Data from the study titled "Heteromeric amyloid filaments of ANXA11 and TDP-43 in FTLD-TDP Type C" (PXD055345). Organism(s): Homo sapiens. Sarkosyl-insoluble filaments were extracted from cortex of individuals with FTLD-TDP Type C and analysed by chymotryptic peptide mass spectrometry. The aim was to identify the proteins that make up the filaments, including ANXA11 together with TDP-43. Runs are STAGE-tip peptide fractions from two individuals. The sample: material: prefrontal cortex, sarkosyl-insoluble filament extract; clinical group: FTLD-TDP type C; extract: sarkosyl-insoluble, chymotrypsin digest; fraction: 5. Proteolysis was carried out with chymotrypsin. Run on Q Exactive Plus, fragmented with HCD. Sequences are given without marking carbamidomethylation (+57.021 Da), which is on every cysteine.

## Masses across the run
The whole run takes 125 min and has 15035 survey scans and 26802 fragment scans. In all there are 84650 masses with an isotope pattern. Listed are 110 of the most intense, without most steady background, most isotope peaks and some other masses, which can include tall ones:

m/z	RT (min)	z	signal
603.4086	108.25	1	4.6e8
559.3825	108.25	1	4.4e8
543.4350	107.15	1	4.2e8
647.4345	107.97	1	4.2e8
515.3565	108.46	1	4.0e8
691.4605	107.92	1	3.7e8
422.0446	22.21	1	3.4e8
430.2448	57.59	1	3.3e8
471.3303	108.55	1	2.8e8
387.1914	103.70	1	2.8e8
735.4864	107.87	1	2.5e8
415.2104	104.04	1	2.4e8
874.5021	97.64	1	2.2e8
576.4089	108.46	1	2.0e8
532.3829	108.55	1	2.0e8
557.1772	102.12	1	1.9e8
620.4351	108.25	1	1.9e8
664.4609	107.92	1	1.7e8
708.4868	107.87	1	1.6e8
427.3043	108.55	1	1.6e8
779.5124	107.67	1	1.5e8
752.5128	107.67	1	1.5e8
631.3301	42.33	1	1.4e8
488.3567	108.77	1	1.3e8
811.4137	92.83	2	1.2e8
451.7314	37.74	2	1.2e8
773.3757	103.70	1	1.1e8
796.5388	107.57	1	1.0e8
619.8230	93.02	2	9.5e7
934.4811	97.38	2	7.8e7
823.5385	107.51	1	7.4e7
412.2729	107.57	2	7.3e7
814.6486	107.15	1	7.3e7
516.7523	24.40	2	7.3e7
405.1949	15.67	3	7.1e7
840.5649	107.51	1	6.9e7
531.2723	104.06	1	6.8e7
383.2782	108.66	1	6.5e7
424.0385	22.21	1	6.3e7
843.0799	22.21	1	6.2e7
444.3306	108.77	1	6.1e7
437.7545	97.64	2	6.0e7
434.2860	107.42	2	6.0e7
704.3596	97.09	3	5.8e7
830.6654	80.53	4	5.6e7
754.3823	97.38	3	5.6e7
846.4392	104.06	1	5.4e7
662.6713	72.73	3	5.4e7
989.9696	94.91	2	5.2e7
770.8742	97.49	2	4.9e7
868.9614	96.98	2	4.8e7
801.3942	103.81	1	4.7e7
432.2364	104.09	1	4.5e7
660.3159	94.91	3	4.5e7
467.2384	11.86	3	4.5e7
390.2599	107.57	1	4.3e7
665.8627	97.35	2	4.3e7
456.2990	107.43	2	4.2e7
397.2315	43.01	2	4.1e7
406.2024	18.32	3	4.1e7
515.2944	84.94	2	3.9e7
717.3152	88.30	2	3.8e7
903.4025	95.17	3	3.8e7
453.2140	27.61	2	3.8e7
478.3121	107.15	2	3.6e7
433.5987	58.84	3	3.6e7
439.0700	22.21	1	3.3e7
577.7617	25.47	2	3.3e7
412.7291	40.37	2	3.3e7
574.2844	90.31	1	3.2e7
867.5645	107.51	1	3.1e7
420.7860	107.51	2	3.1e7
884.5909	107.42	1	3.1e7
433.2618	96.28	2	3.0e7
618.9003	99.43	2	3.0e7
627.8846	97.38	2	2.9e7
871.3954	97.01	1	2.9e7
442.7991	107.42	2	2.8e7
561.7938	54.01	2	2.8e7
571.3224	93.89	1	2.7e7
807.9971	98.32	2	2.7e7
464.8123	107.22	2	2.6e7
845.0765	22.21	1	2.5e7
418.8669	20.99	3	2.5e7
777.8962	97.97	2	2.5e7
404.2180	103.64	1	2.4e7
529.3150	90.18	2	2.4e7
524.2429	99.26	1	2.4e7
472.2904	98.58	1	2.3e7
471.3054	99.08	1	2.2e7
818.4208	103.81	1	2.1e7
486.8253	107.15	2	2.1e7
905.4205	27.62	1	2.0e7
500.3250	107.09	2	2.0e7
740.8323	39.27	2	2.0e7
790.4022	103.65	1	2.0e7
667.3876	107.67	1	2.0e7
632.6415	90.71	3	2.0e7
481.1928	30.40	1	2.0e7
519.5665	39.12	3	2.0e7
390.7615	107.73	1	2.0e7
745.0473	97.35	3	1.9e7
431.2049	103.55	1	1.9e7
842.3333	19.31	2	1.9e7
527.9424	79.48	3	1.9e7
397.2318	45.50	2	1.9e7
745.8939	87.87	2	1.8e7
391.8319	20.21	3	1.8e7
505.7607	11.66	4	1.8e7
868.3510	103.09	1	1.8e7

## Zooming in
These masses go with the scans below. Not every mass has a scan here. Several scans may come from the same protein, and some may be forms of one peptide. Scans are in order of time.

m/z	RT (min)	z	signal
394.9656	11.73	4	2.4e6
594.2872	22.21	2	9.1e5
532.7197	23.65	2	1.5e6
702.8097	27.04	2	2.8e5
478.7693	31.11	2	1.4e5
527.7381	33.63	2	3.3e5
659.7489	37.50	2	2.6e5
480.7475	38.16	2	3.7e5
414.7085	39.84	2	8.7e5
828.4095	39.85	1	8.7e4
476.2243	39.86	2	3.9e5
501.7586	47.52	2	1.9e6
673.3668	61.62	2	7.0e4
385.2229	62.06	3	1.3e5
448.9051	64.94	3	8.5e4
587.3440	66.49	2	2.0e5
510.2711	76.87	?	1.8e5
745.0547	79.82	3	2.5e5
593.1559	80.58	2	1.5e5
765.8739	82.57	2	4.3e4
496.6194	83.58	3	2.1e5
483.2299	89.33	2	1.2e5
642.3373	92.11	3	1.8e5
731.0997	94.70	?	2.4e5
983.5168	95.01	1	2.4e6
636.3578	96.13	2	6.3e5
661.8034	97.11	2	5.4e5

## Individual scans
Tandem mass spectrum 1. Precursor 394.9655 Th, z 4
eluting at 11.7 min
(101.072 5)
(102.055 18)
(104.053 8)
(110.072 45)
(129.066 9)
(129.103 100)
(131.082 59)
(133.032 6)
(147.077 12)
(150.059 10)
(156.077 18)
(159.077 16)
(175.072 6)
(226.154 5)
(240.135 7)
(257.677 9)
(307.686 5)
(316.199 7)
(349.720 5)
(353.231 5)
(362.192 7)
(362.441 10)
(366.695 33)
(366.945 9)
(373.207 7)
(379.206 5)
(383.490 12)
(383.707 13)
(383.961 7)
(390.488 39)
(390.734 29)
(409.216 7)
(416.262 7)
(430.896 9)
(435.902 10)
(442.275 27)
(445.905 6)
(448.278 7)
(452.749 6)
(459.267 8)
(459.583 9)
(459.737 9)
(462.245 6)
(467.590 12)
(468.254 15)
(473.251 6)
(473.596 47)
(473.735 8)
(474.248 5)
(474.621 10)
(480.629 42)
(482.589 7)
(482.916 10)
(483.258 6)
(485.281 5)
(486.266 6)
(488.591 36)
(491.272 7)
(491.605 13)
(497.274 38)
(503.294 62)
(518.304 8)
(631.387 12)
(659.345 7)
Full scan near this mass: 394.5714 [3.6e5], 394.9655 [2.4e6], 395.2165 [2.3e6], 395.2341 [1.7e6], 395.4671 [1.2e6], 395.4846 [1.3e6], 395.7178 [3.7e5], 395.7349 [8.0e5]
Putative peptide: SAKRETSGEKSRQL
Conf.: firm
Runners-up: -
From: Structural maintenance of chromosomes protein 3 (SMC3, Q9UQE7)
Fragment assignments:
m/z 416.262: y3
m/z 503.294: y4
m/z 631.387: y5
m/z 316.199: y5^2
m/z 452.749: y8^2
m/z 430.896: y11^3
m/z 473.596: y12^3
m/z 497.274: y13^3
m/z 373.207: y13^4
m/z 159.077: b2
m/z 409.216: b8^2
m/z 473.735: b9^2
m/z 659.345: b12^2
m/z 482.589: b13^3
m/z 485.281: y4-H2O
m/z 486.266: y4-NH3
m/z 307.686: y5-NH3^2
m/z 131.082: a2
m/z 101.072: immonium Q
m/z 102.055: immonium E

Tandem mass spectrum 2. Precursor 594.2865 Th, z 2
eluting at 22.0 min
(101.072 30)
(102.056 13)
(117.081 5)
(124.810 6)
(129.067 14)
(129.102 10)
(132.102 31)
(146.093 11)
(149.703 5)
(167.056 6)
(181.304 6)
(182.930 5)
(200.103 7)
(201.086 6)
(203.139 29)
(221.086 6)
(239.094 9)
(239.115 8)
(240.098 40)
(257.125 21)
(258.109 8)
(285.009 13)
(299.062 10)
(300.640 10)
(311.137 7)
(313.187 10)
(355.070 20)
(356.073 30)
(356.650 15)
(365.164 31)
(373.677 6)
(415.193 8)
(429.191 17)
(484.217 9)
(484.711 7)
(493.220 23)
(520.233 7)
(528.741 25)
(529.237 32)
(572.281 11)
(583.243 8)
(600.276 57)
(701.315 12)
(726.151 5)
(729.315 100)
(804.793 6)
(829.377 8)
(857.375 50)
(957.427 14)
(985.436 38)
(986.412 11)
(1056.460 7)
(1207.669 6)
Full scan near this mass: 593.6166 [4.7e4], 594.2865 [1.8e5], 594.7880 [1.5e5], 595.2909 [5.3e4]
Putative peptide: REENAEQQAL
Conf.: firm
Runners-up: -
From: Structural maintenance of chromosomes protein 3 (SMC3, Q9UQE7)
Fragment assignments:
m/z 132.102: y1
m/z 203.139: y2
m/z 415.193: b3
m/z 529.237: b4
m/z 600.276: b5
m/z 300.640: b5^2
m/z 729.315: b6
m/z 365.164: b6^2
m/z 857.375: b7
m/z 429.191: b7^2
m/z 985.436: b8
m/z 493.220: b8^2
m/z 528.741: b9^2
m/z 313.187: y3-H2O
m/z 583.243: b5-NH3
m/z 356.650: b6-NH3^2
m/z 484.217: b8-H2O^2
m/z 484.711: b8-NH3^2
m/z 572.281: a5
m/z 829.377: a7
m/z 200.103: QA internal
m/z 201.086: AE internal
m/z 240.098: EQ-H2O internal
m/z 257.125: QQ internal
m/z 258.109: EQ internal
m/z 101.072: immonium Q
m/z 102.056: immonium E

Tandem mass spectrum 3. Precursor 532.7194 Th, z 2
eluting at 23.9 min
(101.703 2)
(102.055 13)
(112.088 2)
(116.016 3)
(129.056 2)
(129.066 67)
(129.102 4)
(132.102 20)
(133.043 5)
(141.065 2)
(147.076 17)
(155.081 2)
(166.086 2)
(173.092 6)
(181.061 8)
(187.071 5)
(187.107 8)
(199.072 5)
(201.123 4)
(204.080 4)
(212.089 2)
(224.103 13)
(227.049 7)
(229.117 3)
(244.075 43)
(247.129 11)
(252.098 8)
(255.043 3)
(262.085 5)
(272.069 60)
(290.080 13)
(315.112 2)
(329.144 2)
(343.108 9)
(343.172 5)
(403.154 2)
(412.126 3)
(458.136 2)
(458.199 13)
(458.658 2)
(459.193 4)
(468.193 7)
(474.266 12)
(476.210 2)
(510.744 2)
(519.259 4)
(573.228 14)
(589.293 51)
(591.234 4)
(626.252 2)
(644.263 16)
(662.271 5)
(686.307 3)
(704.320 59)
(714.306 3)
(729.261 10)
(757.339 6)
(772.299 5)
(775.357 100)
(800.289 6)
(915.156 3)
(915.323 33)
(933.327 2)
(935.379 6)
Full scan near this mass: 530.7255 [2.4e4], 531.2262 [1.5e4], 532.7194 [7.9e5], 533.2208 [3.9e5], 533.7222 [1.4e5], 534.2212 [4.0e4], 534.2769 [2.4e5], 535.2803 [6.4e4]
Putative peptide: ECADDRADL
Conf.: firm
Runners-up: -
From: Albumin (ALB, P02768)
Fragment assignments:
m/z 132.102: y1
m/z 247.129: y2
m/z 474.266: y4
m/z 589.293: y5
m/z 704.320: y6
m/z 775.357: y7
m/z 935.379: y8
m/z 468.193: y8^2
m/z 290.080: b2
m/z 933.327: b8
m/z 229.117: y2-H2O
m/z 686.307: y6-H2O
m/z 757.339: y7-H2O
m/z 459.193: y8-H2O^2
m/z 272.069: b2-H2O
m/z 343.108: b3-H2O
m/z 458.136: b4-H2O
m/z 729.261: b6-H2O
m/z 915.323: b8-H2O
m/z 458.658: b8-NH3^2
m/z 102.055: a1
m/z 262.085: a2
m/z 187.071: AD internal
m/z 343.172: DRA internal
m/z 458.199: ADDR internal
m/z 112.088: immonium R-NH3
m/z 133.043: immonium C(cam)

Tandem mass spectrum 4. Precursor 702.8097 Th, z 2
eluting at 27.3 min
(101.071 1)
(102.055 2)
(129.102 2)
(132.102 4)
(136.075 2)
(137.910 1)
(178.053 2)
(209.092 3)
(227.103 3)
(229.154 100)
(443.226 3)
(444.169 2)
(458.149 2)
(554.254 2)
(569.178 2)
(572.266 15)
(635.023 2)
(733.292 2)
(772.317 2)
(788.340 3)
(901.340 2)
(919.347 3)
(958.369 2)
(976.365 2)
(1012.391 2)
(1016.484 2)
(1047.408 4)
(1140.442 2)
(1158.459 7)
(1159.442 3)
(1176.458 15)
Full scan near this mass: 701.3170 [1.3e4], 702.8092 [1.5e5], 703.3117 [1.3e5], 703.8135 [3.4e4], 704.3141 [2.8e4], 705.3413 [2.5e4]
Putative peptide: EGSDSEKGEGAEPL
Conf.: good
Runners-up: -
From: Endonuclease III-like protein 1 (NTHL1, P78549)
Fragment assignments:
m/z 132.102: y1
m/z 229.154: y2
m/z 1016.484: y10
m/z 733.292: b7
m/z 919.347: b9
m/z 976.365: b10
m/z 1047.408: b11
m/z 1176.458: b12
m/z 458.149: b5-H2O
m/z 772.317: b8-H2O
m/z 901.340: b9-H2O
m/z 958.369: b10-H2O
m/z 1158.459: b12-H2O
m/z 1159.442: b12-NH3
m/z 102.055: a1
m/z 209.092: EP-H2O internal
m/z 227.103: EP internal

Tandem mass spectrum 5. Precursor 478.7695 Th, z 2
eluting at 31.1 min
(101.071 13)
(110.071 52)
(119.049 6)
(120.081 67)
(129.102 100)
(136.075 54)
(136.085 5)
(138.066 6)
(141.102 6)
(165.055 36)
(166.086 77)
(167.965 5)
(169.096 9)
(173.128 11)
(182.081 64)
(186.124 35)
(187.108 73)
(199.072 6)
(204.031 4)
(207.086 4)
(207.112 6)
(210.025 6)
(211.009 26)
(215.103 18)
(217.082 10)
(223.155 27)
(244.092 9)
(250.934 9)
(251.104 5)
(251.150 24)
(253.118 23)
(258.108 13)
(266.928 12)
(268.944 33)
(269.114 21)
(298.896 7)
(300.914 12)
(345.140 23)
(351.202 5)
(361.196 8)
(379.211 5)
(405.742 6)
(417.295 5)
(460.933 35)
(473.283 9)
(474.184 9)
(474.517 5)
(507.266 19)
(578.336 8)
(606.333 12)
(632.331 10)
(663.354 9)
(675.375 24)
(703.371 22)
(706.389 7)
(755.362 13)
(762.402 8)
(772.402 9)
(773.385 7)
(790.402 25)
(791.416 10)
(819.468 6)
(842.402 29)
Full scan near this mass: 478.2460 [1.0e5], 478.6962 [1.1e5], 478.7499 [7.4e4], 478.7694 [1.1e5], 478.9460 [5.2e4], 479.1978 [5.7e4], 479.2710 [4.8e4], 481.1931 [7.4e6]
Putative peptide: HIQQVGKF
Conf.: firm
Runners-up: -
From: Protein kinase C alpha type (PRKCA, P17252)
Fragment assignments:
m/z 166.086: y1
m/z 351.202: y3
m/z 578.336: y5
m/z 706.389: y6
m/z 819.468: y7
m/z 251.150: b2
m/z 379.211: b3
m/z 507.266: b4
m/z 606.333: b5
m/z 663.354: b6
m/z 361.196: b3-H2O
m/z 223.155: a2
m/z 101.071: immonium Q
m/z 110.071: immonium H
m/z 120.081: immonium F

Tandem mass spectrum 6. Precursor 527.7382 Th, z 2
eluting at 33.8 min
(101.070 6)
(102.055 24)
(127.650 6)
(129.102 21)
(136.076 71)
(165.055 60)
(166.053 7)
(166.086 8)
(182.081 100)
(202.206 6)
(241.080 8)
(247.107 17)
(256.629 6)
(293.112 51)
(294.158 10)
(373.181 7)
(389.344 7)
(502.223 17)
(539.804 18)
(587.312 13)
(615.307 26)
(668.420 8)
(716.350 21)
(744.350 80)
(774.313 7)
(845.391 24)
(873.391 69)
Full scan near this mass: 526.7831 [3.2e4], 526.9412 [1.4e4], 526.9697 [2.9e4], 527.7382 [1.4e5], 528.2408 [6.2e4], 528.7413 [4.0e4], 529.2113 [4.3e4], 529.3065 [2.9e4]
Putative peptide: TDRELEEY
Conf.: firm
Runners-up: -
From: Alpha-adducin (ADD1, P35611)
Fragment assignments:
m/z 182.081: y1
m/z 373.181: b3
m/z 502.223: b4
m/z 615.307: b5
m/z 744.350: b6
m/z 873.391: b7
m/z 293.112: y2-H2O
m/z 587.312: a5
m/z 716.350: a6
m/z 845.391: a7
m/z 102.055: immonium E
m/z 136.076: immonium Y

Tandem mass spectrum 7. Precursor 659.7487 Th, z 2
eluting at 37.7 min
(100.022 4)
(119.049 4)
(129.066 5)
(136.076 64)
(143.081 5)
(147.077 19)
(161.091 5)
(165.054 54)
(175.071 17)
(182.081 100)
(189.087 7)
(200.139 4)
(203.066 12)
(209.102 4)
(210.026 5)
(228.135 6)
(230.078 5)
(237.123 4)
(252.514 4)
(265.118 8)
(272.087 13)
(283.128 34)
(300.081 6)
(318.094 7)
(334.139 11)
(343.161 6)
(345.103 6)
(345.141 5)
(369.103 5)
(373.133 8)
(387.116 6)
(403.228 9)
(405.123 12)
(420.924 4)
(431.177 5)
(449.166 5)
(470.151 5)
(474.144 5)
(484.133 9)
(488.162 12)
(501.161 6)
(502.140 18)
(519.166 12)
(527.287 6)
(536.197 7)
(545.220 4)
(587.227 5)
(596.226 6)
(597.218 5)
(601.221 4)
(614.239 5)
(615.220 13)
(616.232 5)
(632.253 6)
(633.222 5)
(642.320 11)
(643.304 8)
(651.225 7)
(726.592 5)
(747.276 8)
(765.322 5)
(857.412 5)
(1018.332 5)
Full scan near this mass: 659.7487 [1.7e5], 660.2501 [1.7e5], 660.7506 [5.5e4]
Putative peptide: SSDDNLDSDSTY
Conf.: firm
Runners-up: -
From: Disks large-associated protein 2 (DLGAP2, Q9P1A6)
Fragment assignments:
m/z 182.081: y1
m/z 283.128: y2
m/z 175.071: b2
m/z 405.123: b4
m/z 519.166: b5
m/z 632.253: b6
m/z 747.276: b7
m/z 265.118: y2-H2O
m/z 272.087: b3-H2O
m/z 387.116: b4-H2O
m/z 501.161: b5-H2O
m/z 502.140: b5-NH3
m/z 614.239: b6-H2O
m/z 615.220: b6-NH3
m/z 147.077: a2
m/z 651.225: p-NH3^2
m/z 161.091: ST-CO internal
m/z 189.087: ST internal
m/z 200.139: NL-CO internal
m/z 203.066: SD internal
m/z 228.135: NL internal
m/z 230.078: DN internal
m/z 300.081: SDD-H2O internal
m/z 318.094: SDD internal
m/z 343.161: DNL internal
m/z 345.103: DDN internal
m/z 431.177: LDSD internal
m/z 136.076: immonium Y

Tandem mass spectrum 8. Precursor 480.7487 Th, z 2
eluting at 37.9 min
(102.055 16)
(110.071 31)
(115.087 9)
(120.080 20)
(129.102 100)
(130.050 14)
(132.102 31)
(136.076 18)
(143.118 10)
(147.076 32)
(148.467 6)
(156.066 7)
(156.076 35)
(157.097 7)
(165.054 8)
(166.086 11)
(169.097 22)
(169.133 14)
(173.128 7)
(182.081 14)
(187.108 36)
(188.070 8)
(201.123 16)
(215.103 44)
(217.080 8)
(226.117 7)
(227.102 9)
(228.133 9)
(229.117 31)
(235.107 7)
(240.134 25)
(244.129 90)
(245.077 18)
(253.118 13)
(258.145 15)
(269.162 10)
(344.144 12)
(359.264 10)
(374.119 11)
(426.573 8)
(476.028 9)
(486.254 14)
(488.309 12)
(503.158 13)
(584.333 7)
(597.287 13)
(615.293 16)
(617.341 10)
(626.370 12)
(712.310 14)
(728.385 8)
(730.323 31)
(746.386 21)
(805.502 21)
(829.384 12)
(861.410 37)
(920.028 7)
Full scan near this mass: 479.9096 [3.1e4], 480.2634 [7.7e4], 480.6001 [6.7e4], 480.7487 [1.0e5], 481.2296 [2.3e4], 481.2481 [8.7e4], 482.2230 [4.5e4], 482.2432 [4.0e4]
Putative peptide: VDEEEKVL
Conf.: firm
Runners-up: -
From: Alpha-adducin (ADD1, P35611)
Fragment assignments:
m/z 132.102: y1
m/z 359.264: y3
m/z 488.309: y4
m/z 617.341: y5
m/z 746.386: y6
m/z 861.410: y7
m/z 215.103: b2
m/z 344.144: b3
m/z 730.323: b6
m/z 829.384: b7
m/z 728.385: y6-H2O
m/z 712.310: b6-H2O
m/z 187.108: a2
m/z 374.119: DEE internal
m/z 486.254: EEKV internal
m/z 503.158: DEEE internal
m/z 102.055: immonium E

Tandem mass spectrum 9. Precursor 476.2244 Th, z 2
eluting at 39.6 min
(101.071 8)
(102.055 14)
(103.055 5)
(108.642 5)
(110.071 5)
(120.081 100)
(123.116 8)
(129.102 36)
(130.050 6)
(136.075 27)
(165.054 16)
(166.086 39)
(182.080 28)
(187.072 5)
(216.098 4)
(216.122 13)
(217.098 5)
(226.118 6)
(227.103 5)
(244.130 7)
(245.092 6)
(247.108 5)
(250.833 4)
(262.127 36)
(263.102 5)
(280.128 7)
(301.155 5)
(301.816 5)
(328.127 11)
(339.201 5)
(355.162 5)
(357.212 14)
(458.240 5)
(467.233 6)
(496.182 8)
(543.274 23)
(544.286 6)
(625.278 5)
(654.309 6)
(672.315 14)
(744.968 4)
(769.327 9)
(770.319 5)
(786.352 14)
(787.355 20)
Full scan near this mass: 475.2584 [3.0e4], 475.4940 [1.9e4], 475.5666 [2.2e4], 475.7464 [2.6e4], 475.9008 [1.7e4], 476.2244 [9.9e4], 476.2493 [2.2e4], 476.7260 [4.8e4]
Putative peptide: KDLGEENF
Conf.: firm
Runners-up: -
From: Albumin (ALB, P02768)
Fragment assignments:
m/z 166.086: y1
m/z 280.128: y2
m/z 244.130: b2
m/z 357.212: b3
m/z 543.274: b5
m/z 672.315: b6
m/z 786.352: b7
m/z 263.102: y2-NH3
m/z 226.118: b2-H2O
m/z 227.103: b2-NH3
m/z 339.201: b3-H2O
m/z 654.309: b6-H2O
m/z 769.327: b7-NH3
m/z 187.072: GE internal
m/z 102.055: immonium E
m/z 120.081: immonium F

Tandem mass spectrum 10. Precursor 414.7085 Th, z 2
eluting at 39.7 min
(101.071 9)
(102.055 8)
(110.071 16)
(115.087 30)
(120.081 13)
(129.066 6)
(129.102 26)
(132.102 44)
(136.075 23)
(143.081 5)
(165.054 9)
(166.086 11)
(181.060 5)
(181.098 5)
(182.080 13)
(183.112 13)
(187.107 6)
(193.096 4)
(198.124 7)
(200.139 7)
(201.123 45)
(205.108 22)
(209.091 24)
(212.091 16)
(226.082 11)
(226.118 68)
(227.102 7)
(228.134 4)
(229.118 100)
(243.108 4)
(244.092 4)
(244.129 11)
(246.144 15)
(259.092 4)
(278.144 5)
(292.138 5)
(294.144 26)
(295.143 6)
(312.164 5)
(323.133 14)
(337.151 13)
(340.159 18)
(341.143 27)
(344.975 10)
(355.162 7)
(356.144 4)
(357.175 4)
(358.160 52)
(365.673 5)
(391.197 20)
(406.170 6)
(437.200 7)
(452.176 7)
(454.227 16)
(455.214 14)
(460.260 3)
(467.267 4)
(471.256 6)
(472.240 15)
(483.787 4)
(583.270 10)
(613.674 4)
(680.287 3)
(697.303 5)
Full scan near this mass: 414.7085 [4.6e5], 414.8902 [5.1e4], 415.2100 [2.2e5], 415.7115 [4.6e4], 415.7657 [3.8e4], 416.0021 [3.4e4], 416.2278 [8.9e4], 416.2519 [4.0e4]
Putative peptide: VEEPQNL
Conf.: good
Runners-up: -
From: Albumin (ALB, P02768)
Fragment assignments:
m/z 132.102: y1
m/z 246.144: y2
m/z 471.256: y4
m/z 229.118: b2
m/z 358.160: b3
m/z 455.214: b4
m/z 583.270: b5
m/z 228.134: y2-H2O
m/z 357.175: y3-NH3
m/z 454.227: y4-NH3
m/z 437.200: b4-H2O
m/z 680.287: b6-NH3
m/z 201.123: a2
m/z 337.151: EPQ-H2O internal
m/z 340.159: PQN internal
m/z 355.162: EPQ internal
m/z 356.144: EEP internal
m/z 101.071: immonium Q
m/z 102.055: immonium E

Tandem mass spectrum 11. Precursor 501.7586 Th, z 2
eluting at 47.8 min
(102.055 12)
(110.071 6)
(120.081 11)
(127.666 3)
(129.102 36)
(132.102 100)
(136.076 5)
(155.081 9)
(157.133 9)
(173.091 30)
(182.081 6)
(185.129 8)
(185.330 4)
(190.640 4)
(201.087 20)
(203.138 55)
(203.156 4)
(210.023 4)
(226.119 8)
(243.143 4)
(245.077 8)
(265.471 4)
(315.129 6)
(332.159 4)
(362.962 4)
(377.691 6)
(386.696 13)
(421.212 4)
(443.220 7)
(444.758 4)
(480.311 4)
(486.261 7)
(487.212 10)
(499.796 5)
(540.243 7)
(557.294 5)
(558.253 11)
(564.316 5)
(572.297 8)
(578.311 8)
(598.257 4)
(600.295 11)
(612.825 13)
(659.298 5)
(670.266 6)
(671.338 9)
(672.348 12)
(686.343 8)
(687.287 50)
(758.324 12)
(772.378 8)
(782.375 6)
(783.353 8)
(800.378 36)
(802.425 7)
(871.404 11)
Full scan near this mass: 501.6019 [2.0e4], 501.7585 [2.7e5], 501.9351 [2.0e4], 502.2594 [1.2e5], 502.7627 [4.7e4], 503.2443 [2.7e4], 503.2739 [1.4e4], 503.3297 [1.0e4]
Putative peptide: AENKDEIAL
Conf.: firm
Runners-up: -
From: X-ray repair cross-complementing protein 5 (XRCC5, P13010)
Fragment assignments:
m/z 132.102: y1
m/z 203.138: y2
m/z 802.425: y7
m/z 201.087: b2
m/z 315.129: b3
m/z 443.220: b4
m/z 558.253: b5
m/z 687.287: b6
m/z 800.378: b7
m/z 871.404: b8
m/z 185.129: y2-H2O
m/z 540.243: b5-H2O
m/z 670.266: b6-NH3
m/z 782.375: b7-H2O
m/z 783.353: b7-NH3
m/z 173.091: a2
m/z 659.298: a6
m/z 772.378: a7
m/z 243.143: NK internal
m/z 245.077: DE internal
m/z 487.212: ENKD internal
m/z 102.055: immonium E

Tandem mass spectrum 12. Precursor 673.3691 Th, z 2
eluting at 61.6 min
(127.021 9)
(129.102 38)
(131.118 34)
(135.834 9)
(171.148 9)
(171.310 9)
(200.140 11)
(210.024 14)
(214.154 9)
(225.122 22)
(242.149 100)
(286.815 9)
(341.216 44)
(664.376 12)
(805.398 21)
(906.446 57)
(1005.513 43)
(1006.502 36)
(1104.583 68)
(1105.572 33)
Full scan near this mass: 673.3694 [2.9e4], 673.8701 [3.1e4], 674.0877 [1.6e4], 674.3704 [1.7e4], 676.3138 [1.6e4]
Putative peptide: IQVVTTEGRTEL
Conf.: good
Runners-up: -
From: Dihydropteridine reductase (QDPR, P09417)
Fragment assignments:
m/z 805.398: y7
m/z 906.446: y8
m/z 1005.513: y9
m/z 1104.583: y10
m/z 242.149: b2
m/z 341.216: b3
m/z 225.122: b2-NH3
m/z 214.154: a2

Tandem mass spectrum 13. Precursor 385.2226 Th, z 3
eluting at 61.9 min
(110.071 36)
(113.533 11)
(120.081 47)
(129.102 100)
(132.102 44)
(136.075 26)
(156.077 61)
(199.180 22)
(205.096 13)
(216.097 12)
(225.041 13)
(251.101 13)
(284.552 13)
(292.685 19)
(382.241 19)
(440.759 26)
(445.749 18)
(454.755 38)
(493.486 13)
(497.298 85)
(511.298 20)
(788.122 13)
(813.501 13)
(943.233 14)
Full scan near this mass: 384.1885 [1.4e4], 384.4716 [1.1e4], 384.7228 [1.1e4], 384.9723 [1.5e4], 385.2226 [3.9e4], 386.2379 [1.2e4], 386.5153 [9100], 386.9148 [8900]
Putative peptide: no confident match

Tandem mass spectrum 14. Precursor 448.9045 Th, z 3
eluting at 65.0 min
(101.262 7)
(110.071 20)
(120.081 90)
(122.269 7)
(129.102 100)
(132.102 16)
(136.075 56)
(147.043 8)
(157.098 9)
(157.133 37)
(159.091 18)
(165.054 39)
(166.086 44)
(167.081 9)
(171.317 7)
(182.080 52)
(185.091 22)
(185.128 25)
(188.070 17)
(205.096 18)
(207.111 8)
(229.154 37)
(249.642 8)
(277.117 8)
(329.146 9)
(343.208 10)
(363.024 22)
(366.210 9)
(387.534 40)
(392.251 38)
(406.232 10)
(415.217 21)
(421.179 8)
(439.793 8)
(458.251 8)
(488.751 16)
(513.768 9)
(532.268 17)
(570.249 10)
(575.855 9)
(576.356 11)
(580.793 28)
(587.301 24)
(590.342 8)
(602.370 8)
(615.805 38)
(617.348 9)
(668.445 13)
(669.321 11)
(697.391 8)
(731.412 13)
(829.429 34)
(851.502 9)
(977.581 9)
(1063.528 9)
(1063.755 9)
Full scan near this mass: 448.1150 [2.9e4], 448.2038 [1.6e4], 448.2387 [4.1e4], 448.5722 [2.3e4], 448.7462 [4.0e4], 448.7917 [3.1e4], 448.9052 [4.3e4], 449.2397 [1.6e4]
Putative peptide: LAPSFPDKQRW
Conf.: firm
Runners-up: -
From: Citron Rho-interacting kinase (CIT, O14578)
Fragment assignments:
m/z 205.096: y1
m/z 617.348: y4
m/z 829.429: y6
m/z 415.217: y6^2
m/z 488.751: y7^2
m/z 1063.528: y8
m/z 532.268: y8^2
m/z 580.793: y9^2
m/z 387.534: y9^3
m/z 185.128: b2
m/z 157.133: a2
m/z 120.081: immonium F
m/z 159.091: immonium W

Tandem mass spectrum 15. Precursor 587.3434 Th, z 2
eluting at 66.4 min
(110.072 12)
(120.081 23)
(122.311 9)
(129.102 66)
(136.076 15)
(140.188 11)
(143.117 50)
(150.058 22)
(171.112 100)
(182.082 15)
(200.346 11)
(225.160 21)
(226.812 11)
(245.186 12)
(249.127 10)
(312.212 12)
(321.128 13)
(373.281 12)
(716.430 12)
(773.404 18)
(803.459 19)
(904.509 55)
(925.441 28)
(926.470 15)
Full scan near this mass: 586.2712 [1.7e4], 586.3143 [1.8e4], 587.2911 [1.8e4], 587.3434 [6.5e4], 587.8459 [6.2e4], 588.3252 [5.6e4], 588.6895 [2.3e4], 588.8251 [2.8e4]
Putative peptide: VAVTSSNAAKLL
Conf.: firm
Runners-up: -
From: Dihydropyrimidinase-related protein 5 (DPYSL5, Q9BPU6)
Fragment assignments:
m/z 245.186: y2
m/z 373.281: y3
m/z 716.430: y7
m/z 803.459: y8
m/z 904.509: y9
m/z 171.112: b2
m/z 143.117: a2

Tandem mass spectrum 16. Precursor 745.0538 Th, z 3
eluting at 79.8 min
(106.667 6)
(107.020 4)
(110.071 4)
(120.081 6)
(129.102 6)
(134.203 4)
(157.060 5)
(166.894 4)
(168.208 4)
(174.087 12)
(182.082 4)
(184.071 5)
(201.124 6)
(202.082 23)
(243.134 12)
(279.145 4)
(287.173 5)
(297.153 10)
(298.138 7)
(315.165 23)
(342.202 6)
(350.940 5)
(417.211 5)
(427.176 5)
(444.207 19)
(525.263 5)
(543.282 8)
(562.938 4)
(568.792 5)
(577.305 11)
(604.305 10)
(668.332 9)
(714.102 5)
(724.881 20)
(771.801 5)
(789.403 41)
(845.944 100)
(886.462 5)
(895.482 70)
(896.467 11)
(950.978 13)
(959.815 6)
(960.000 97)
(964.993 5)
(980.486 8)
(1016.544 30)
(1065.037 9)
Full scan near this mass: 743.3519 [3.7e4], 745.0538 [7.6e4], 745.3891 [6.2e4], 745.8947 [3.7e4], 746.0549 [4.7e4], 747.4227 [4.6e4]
Putative peptide: NSLEVIEIQARSSAGTPARAY
Conf.: firm
Runners-up: -
From: Citron Rho-interacting kinase (CIT, O14578)
Fragment assignments:
m/z 182.082: y1
m/z 577.305: y5
m/z 980.486: y10
m/z 568.792: y11^2
m/z 604.305: y12^2
m/z 668.332: y13^2
m/z 724.881: y14^2
m/z 789.403: y15^2
m/z 845.944: y16^2
m/z 895.482: y17^2
m/z 960.000: y18^2
m/z 1016.544: y19^2
m/z 202.082: b2
m/z 315.165: b3
m/z 444.207: b4
m/z 543.282: b5
m/z 886.462: y17-H2O^2
m/z 184.071: b2-H2O
m/z 297.153: b3-H2O
m/z 298.138: b3-NH3
m/z 427.176: b4-NH3
m/z 525.263: b5-H2O
m/z 174.087: a2
m/z 287.173: a3
m/z 201.124: SL internal
m/z 243.134: LE internal
m/z 342.202: LEV internal

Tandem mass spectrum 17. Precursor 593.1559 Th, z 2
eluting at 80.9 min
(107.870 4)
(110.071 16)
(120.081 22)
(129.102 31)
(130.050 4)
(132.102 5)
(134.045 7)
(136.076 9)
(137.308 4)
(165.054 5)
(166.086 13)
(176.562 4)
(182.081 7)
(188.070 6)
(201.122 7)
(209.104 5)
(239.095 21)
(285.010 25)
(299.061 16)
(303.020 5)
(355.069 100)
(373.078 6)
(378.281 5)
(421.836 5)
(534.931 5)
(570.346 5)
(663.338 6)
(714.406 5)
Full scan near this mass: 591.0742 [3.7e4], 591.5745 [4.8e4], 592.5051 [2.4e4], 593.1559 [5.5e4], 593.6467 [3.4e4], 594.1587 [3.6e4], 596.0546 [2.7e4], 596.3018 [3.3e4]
Putative peptide: unknown

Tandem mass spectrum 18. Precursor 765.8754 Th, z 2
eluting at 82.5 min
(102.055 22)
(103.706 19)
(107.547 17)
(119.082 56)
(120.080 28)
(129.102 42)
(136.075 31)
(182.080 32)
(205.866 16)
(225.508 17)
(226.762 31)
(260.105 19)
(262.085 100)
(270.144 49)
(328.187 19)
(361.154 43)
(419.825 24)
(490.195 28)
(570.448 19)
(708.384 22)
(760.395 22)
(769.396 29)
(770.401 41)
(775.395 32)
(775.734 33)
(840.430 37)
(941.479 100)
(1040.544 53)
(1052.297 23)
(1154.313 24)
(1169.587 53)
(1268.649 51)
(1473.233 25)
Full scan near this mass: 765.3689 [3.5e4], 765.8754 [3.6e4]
Putative peptide: TCVEVTAGNRLFY selected as M+1
Conf.: firm
Runners-up: -
From: Structural maintenance of chromosomes protein 3 (SMC3, Q9UQE7)
Fragment assignments:
m/z 182.080: y1
m/z 769.396: y6
m/z 840.430: y7
m/z 941.479: y8
m/z 1040.544: y9
m/z 1169.587: y10
m/z 1268.649: y11
m/z 262.085: b2
m/z 361.154: b3
m/z 490.195: b4
m/z 260.105: CV internal
m/z 328.187: VEV internal
m/z 102.055: immonium E
m/z 120.080: immonium F
m/z 136.075: immonium Y
m/z 770.401: y6+i

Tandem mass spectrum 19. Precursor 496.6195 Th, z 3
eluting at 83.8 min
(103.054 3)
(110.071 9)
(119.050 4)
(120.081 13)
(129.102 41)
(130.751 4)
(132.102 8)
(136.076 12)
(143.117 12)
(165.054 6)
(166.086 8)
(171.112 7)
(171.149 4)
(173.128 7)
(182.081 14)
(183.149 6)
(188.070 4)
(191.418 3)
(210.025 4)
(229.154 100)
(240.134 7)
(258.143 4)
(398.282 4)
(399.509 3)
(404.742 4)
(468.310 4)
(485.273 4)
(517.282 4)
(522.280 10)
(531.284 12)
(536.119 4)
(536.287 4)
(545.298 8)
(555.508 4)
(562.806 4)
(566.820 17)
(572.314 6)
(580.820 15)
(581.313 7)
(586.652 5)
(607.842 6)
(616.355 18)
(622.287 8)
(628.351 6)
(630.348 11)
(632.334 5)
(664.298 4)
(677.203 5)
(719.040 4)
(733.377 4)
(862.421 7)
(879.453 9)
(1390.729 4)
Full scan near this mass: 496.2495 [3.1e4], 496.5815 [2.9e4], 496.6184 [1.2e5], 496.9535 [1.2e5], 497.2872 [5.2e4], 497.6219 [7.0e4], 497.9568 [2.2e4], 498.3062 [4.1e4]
Putative peptide: KELGGFTEKAVVPL
Conf.: firm
Runners-up: -
From: Translocator protein (TSPO, P30536)
Fragment assignments:
m/z 132.102: y1
m/z 229.154: y2
m/z 258.143: b2
m/z 485.273: b5
m/z 632.334: b6
m/z 733.377: b7
m/z 862.421: b8
m/z 531.284: b10^2
m/z 580.820: b11^2
m/z 630.348: b12^2
m/z 240.134: b2-H2O
m/z 522.280: b10-H2O^2
m/z 572.314: b11-NH3^2
m/z 143.117: LG-CO internal
m/z 171.112: LG internal
m/z 120.081: immonium F

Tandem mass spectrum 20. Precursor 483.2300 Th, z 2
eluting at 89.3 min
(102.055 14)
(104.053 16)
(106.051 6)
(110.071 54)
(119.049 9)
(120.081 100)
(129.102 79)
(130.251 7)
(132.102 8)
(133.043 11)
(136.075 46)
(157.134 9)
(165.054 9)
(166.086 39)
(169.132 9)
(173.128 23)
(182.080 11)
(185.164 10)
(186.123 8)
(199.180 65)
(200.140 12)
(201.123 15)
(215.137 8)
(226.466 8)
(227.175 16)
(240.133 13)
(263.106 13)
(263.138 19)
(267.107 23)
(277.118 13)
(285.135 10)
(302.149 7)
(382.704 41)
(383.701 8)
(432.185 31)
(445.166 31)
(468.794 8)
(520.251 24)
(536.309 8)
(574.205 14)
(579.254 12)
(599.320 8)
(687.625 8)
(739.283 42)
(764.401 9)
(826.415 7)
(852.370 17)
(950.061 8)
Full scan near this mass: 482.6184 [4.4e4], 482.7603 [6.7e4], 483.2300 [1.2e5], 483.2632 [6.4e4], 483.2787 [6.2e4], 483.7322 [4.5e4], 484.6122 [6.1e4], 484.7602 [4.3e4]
Putative peptide: LLCFHEF
Conf.: good
Runners-up: -
From: Citron Rho-interacting kinase (CIT, O14578)
Fragment assignments:
m/z 166.086: y1
m/z 432.185: y3
m/z 579.254: y4
m/z 739.283: y5
m/z 852.370: y6
m/z 227.175: b2
m/z 277.118: y2-H2O
m/z 199.180: a2
m/z 267.107: HE internal
m/z 285.135: FH internal
m/z 445.166: CFH internal
m/z 574.205: CFHE internal
m/z 102.055: immonium E
m/z 110.071: immonium H
m/z 120.081: immonium F
m/z 133.043: immonium C(cam)

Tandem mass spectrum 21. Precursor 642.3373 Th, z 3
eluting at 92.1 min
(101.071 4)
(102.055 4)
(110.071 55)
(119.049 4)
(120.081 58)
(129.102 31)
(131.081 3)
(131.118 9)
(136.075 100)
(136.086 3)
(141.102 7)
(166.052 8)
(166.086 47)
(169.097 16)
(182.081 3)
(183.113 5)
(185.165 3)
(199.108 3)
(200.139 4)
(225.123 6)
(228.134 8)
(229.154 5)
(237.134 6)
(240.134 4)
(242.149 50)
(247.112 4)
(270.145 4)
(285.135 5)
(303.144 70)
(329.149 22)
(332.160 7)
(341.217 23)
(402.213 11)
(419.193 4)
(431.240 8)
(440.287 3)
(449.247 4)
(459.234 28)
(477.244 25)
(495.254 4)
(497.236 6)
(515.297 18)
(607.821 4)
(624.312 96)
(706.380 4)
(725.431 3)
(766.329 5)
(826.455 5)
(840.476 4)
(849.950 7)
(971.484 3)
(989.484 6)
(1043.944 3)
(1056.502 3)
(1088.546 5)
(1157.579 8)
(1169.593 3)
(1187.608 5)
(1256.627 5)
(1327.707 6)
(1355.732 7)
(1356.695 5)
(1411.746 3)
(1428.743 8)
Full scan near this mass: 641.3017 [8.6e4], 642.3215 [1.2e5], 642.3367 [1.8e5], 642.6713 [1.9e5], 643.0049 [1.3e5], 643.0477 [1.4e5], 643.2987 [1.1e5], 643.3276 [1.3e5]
Putative peptide: IQVVTTEGRTELTPAYF
Conf.: firm
Runners-up: -
From: Dihydropteridine reductase (QDPR, P09417)
Fragment assignments:
m/z 166.086: y1
m/z 329.149: y2
m/z 497.236: y4
m/z 242.149: b2
m/z 341.217: b3
m/z 440.287: b4
m/z 607.821: b11^2
m/z 1327.707: b12
m/z 225.123: b2-NH3
m/z 1411.746: b13-NH3
m/z 706.380: b13-NH3^2
m/z 270.145: TPA internal
m/z 332.160: PAY internal
m/z 101.071: immonium Q
m/z 102.055: immonium E
m/z 120.081: immonium F
m/z 136.075: immonium Y

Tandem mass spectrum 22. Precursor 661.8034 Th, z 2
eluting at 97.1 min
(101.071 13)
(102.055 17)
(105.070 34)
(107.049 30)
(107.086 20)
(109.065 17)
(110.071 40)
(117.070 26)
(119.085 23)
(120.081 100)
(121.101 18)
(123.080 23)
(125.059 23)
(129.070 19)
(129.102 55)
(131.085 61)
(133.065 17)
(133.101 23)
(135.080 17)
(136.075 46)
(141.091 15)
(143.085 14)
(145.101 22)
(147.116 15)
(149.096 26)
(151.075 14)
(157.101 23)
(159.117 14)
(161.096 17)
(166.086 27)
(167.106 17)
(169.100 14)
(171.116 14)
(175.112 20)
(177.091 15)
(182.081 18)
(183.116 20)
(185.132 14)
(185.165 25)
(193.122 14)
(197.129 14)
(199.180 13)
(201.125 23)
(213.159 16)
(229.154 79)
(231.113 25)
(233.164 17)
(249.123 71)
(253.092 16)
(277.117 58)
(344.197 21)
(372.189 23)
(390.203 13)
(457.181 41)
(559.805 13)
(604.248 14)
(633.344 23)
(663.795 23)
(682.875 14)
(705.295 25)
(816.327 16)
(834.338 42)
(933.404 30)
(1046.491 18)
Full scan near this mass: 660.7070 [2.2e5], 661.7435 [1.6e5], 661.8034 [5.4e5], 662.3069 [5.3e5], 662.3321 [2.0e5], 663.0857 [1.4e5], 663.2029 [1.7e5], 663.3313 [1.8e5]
Putative peptide: EFLVETFHDW
Conf.: firm
Runners-up: -
From: Dihydropteridine reductase (QDPR, P09417)
Fragment assignments:
m/z 457.181: y3
m/z 604.248: y4
m/z 705.295: y5
m/z 834.338: y6
m/z 933.404: y7
m/z 1046.491: y8
m/z 277.117: b2
m/z 390.203: b3
m/z 816.327: y6-H2O
m/z 372.189: b3-H2O
m/z 102.055: a1
m/z 249.123: a2
m/z 110.071: immonium H
m/z 120.081: immonium F

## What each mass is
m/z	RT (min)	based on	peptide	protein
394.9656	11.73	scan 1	SAKRETSGEKSRQL	SMC3
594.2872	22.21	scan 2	REENAEQQAL	SMC3
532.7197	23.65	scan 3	ECADDRADL	ALB
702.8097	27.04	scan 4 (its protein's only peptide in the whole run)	EGSDSEKGEGAEPL	NTHL1 (rests on one peptide)
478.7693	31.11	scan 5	HIQQVGKF	PRKCA
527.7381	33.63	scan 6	TDRELEEY	ADD1
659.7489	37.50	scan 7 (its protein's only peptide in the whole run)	SSDDNLDSDSTY	DLGAP2 (rests on one peptide)
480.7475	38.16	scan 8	VDEEEKVL	ADD1
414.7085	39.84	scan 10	VEEPQNL	ALB
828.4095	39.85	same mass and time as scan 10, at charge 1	VEEPQNL	ALB
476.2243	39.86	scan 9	KDLGEENF	ALB
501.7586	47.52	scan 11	AENKDEIAL	XRCC5
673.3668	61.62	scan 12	IQVVTTEGRTEL	QDPR
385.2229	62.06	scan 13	unassigned	-
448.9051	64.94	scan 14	LAPSFPDKQRW	CIT
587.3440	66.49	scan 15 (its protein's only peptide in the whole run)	VAVTSSNAAKLL	DPYSL5 (rests on one peptide)
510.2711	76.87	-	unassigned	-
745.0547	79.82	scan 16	NSLEVIEIQARSSAGTPARAY	CIT
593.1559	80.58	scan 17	unassigned	-
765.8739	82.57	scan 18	TCVEVTAGNRLFY selected as M+1	SMC3
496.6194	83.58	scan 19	KELGGFTEKAVVPL	TSPO
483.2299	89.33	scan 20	LLCFHEF	CIT
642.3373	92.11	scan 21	IQVVTTEGRTELTPAYF	QDPR
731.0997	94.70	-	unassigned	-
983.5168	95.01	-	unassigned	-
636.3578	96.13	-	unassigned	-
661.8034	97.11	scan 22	EFLVETFHDW	QDPR

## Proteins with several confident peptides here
- Scans 1, 2 and 18: 3 peptides of Structural maintenance of chromosomes protein 3 (SMC3, Q9UQE7). These scans cover residues 243-256, 474-483 and 548-560 of its 1217 residues.
- Scans 3, 9 and 10: 3 peptides of Albumin (ALB, P02768). These scans cover residues 36-43, 276-284 and 405-411 of its 609 residues.
- Scans 6 and 8: 2 peptides of Alpha-adducin (ADD1, P35611). These scans cover residues 278-285 and 568-575 of its 737 residues.
- Scans 12, 21 and 22: 3 peptides of Dihydropteridine reductase (QDPR, P09417). These scans cover residues 206-215 and 228-244 of its 244 residues.
- Scans 14, 16 and 20: 3 peptides of Citron Rho-interacting kinase (CIT, O14578). These scans cover residues 1544-1554, 1801-1807 and 1845-1865 of its 2027 residues.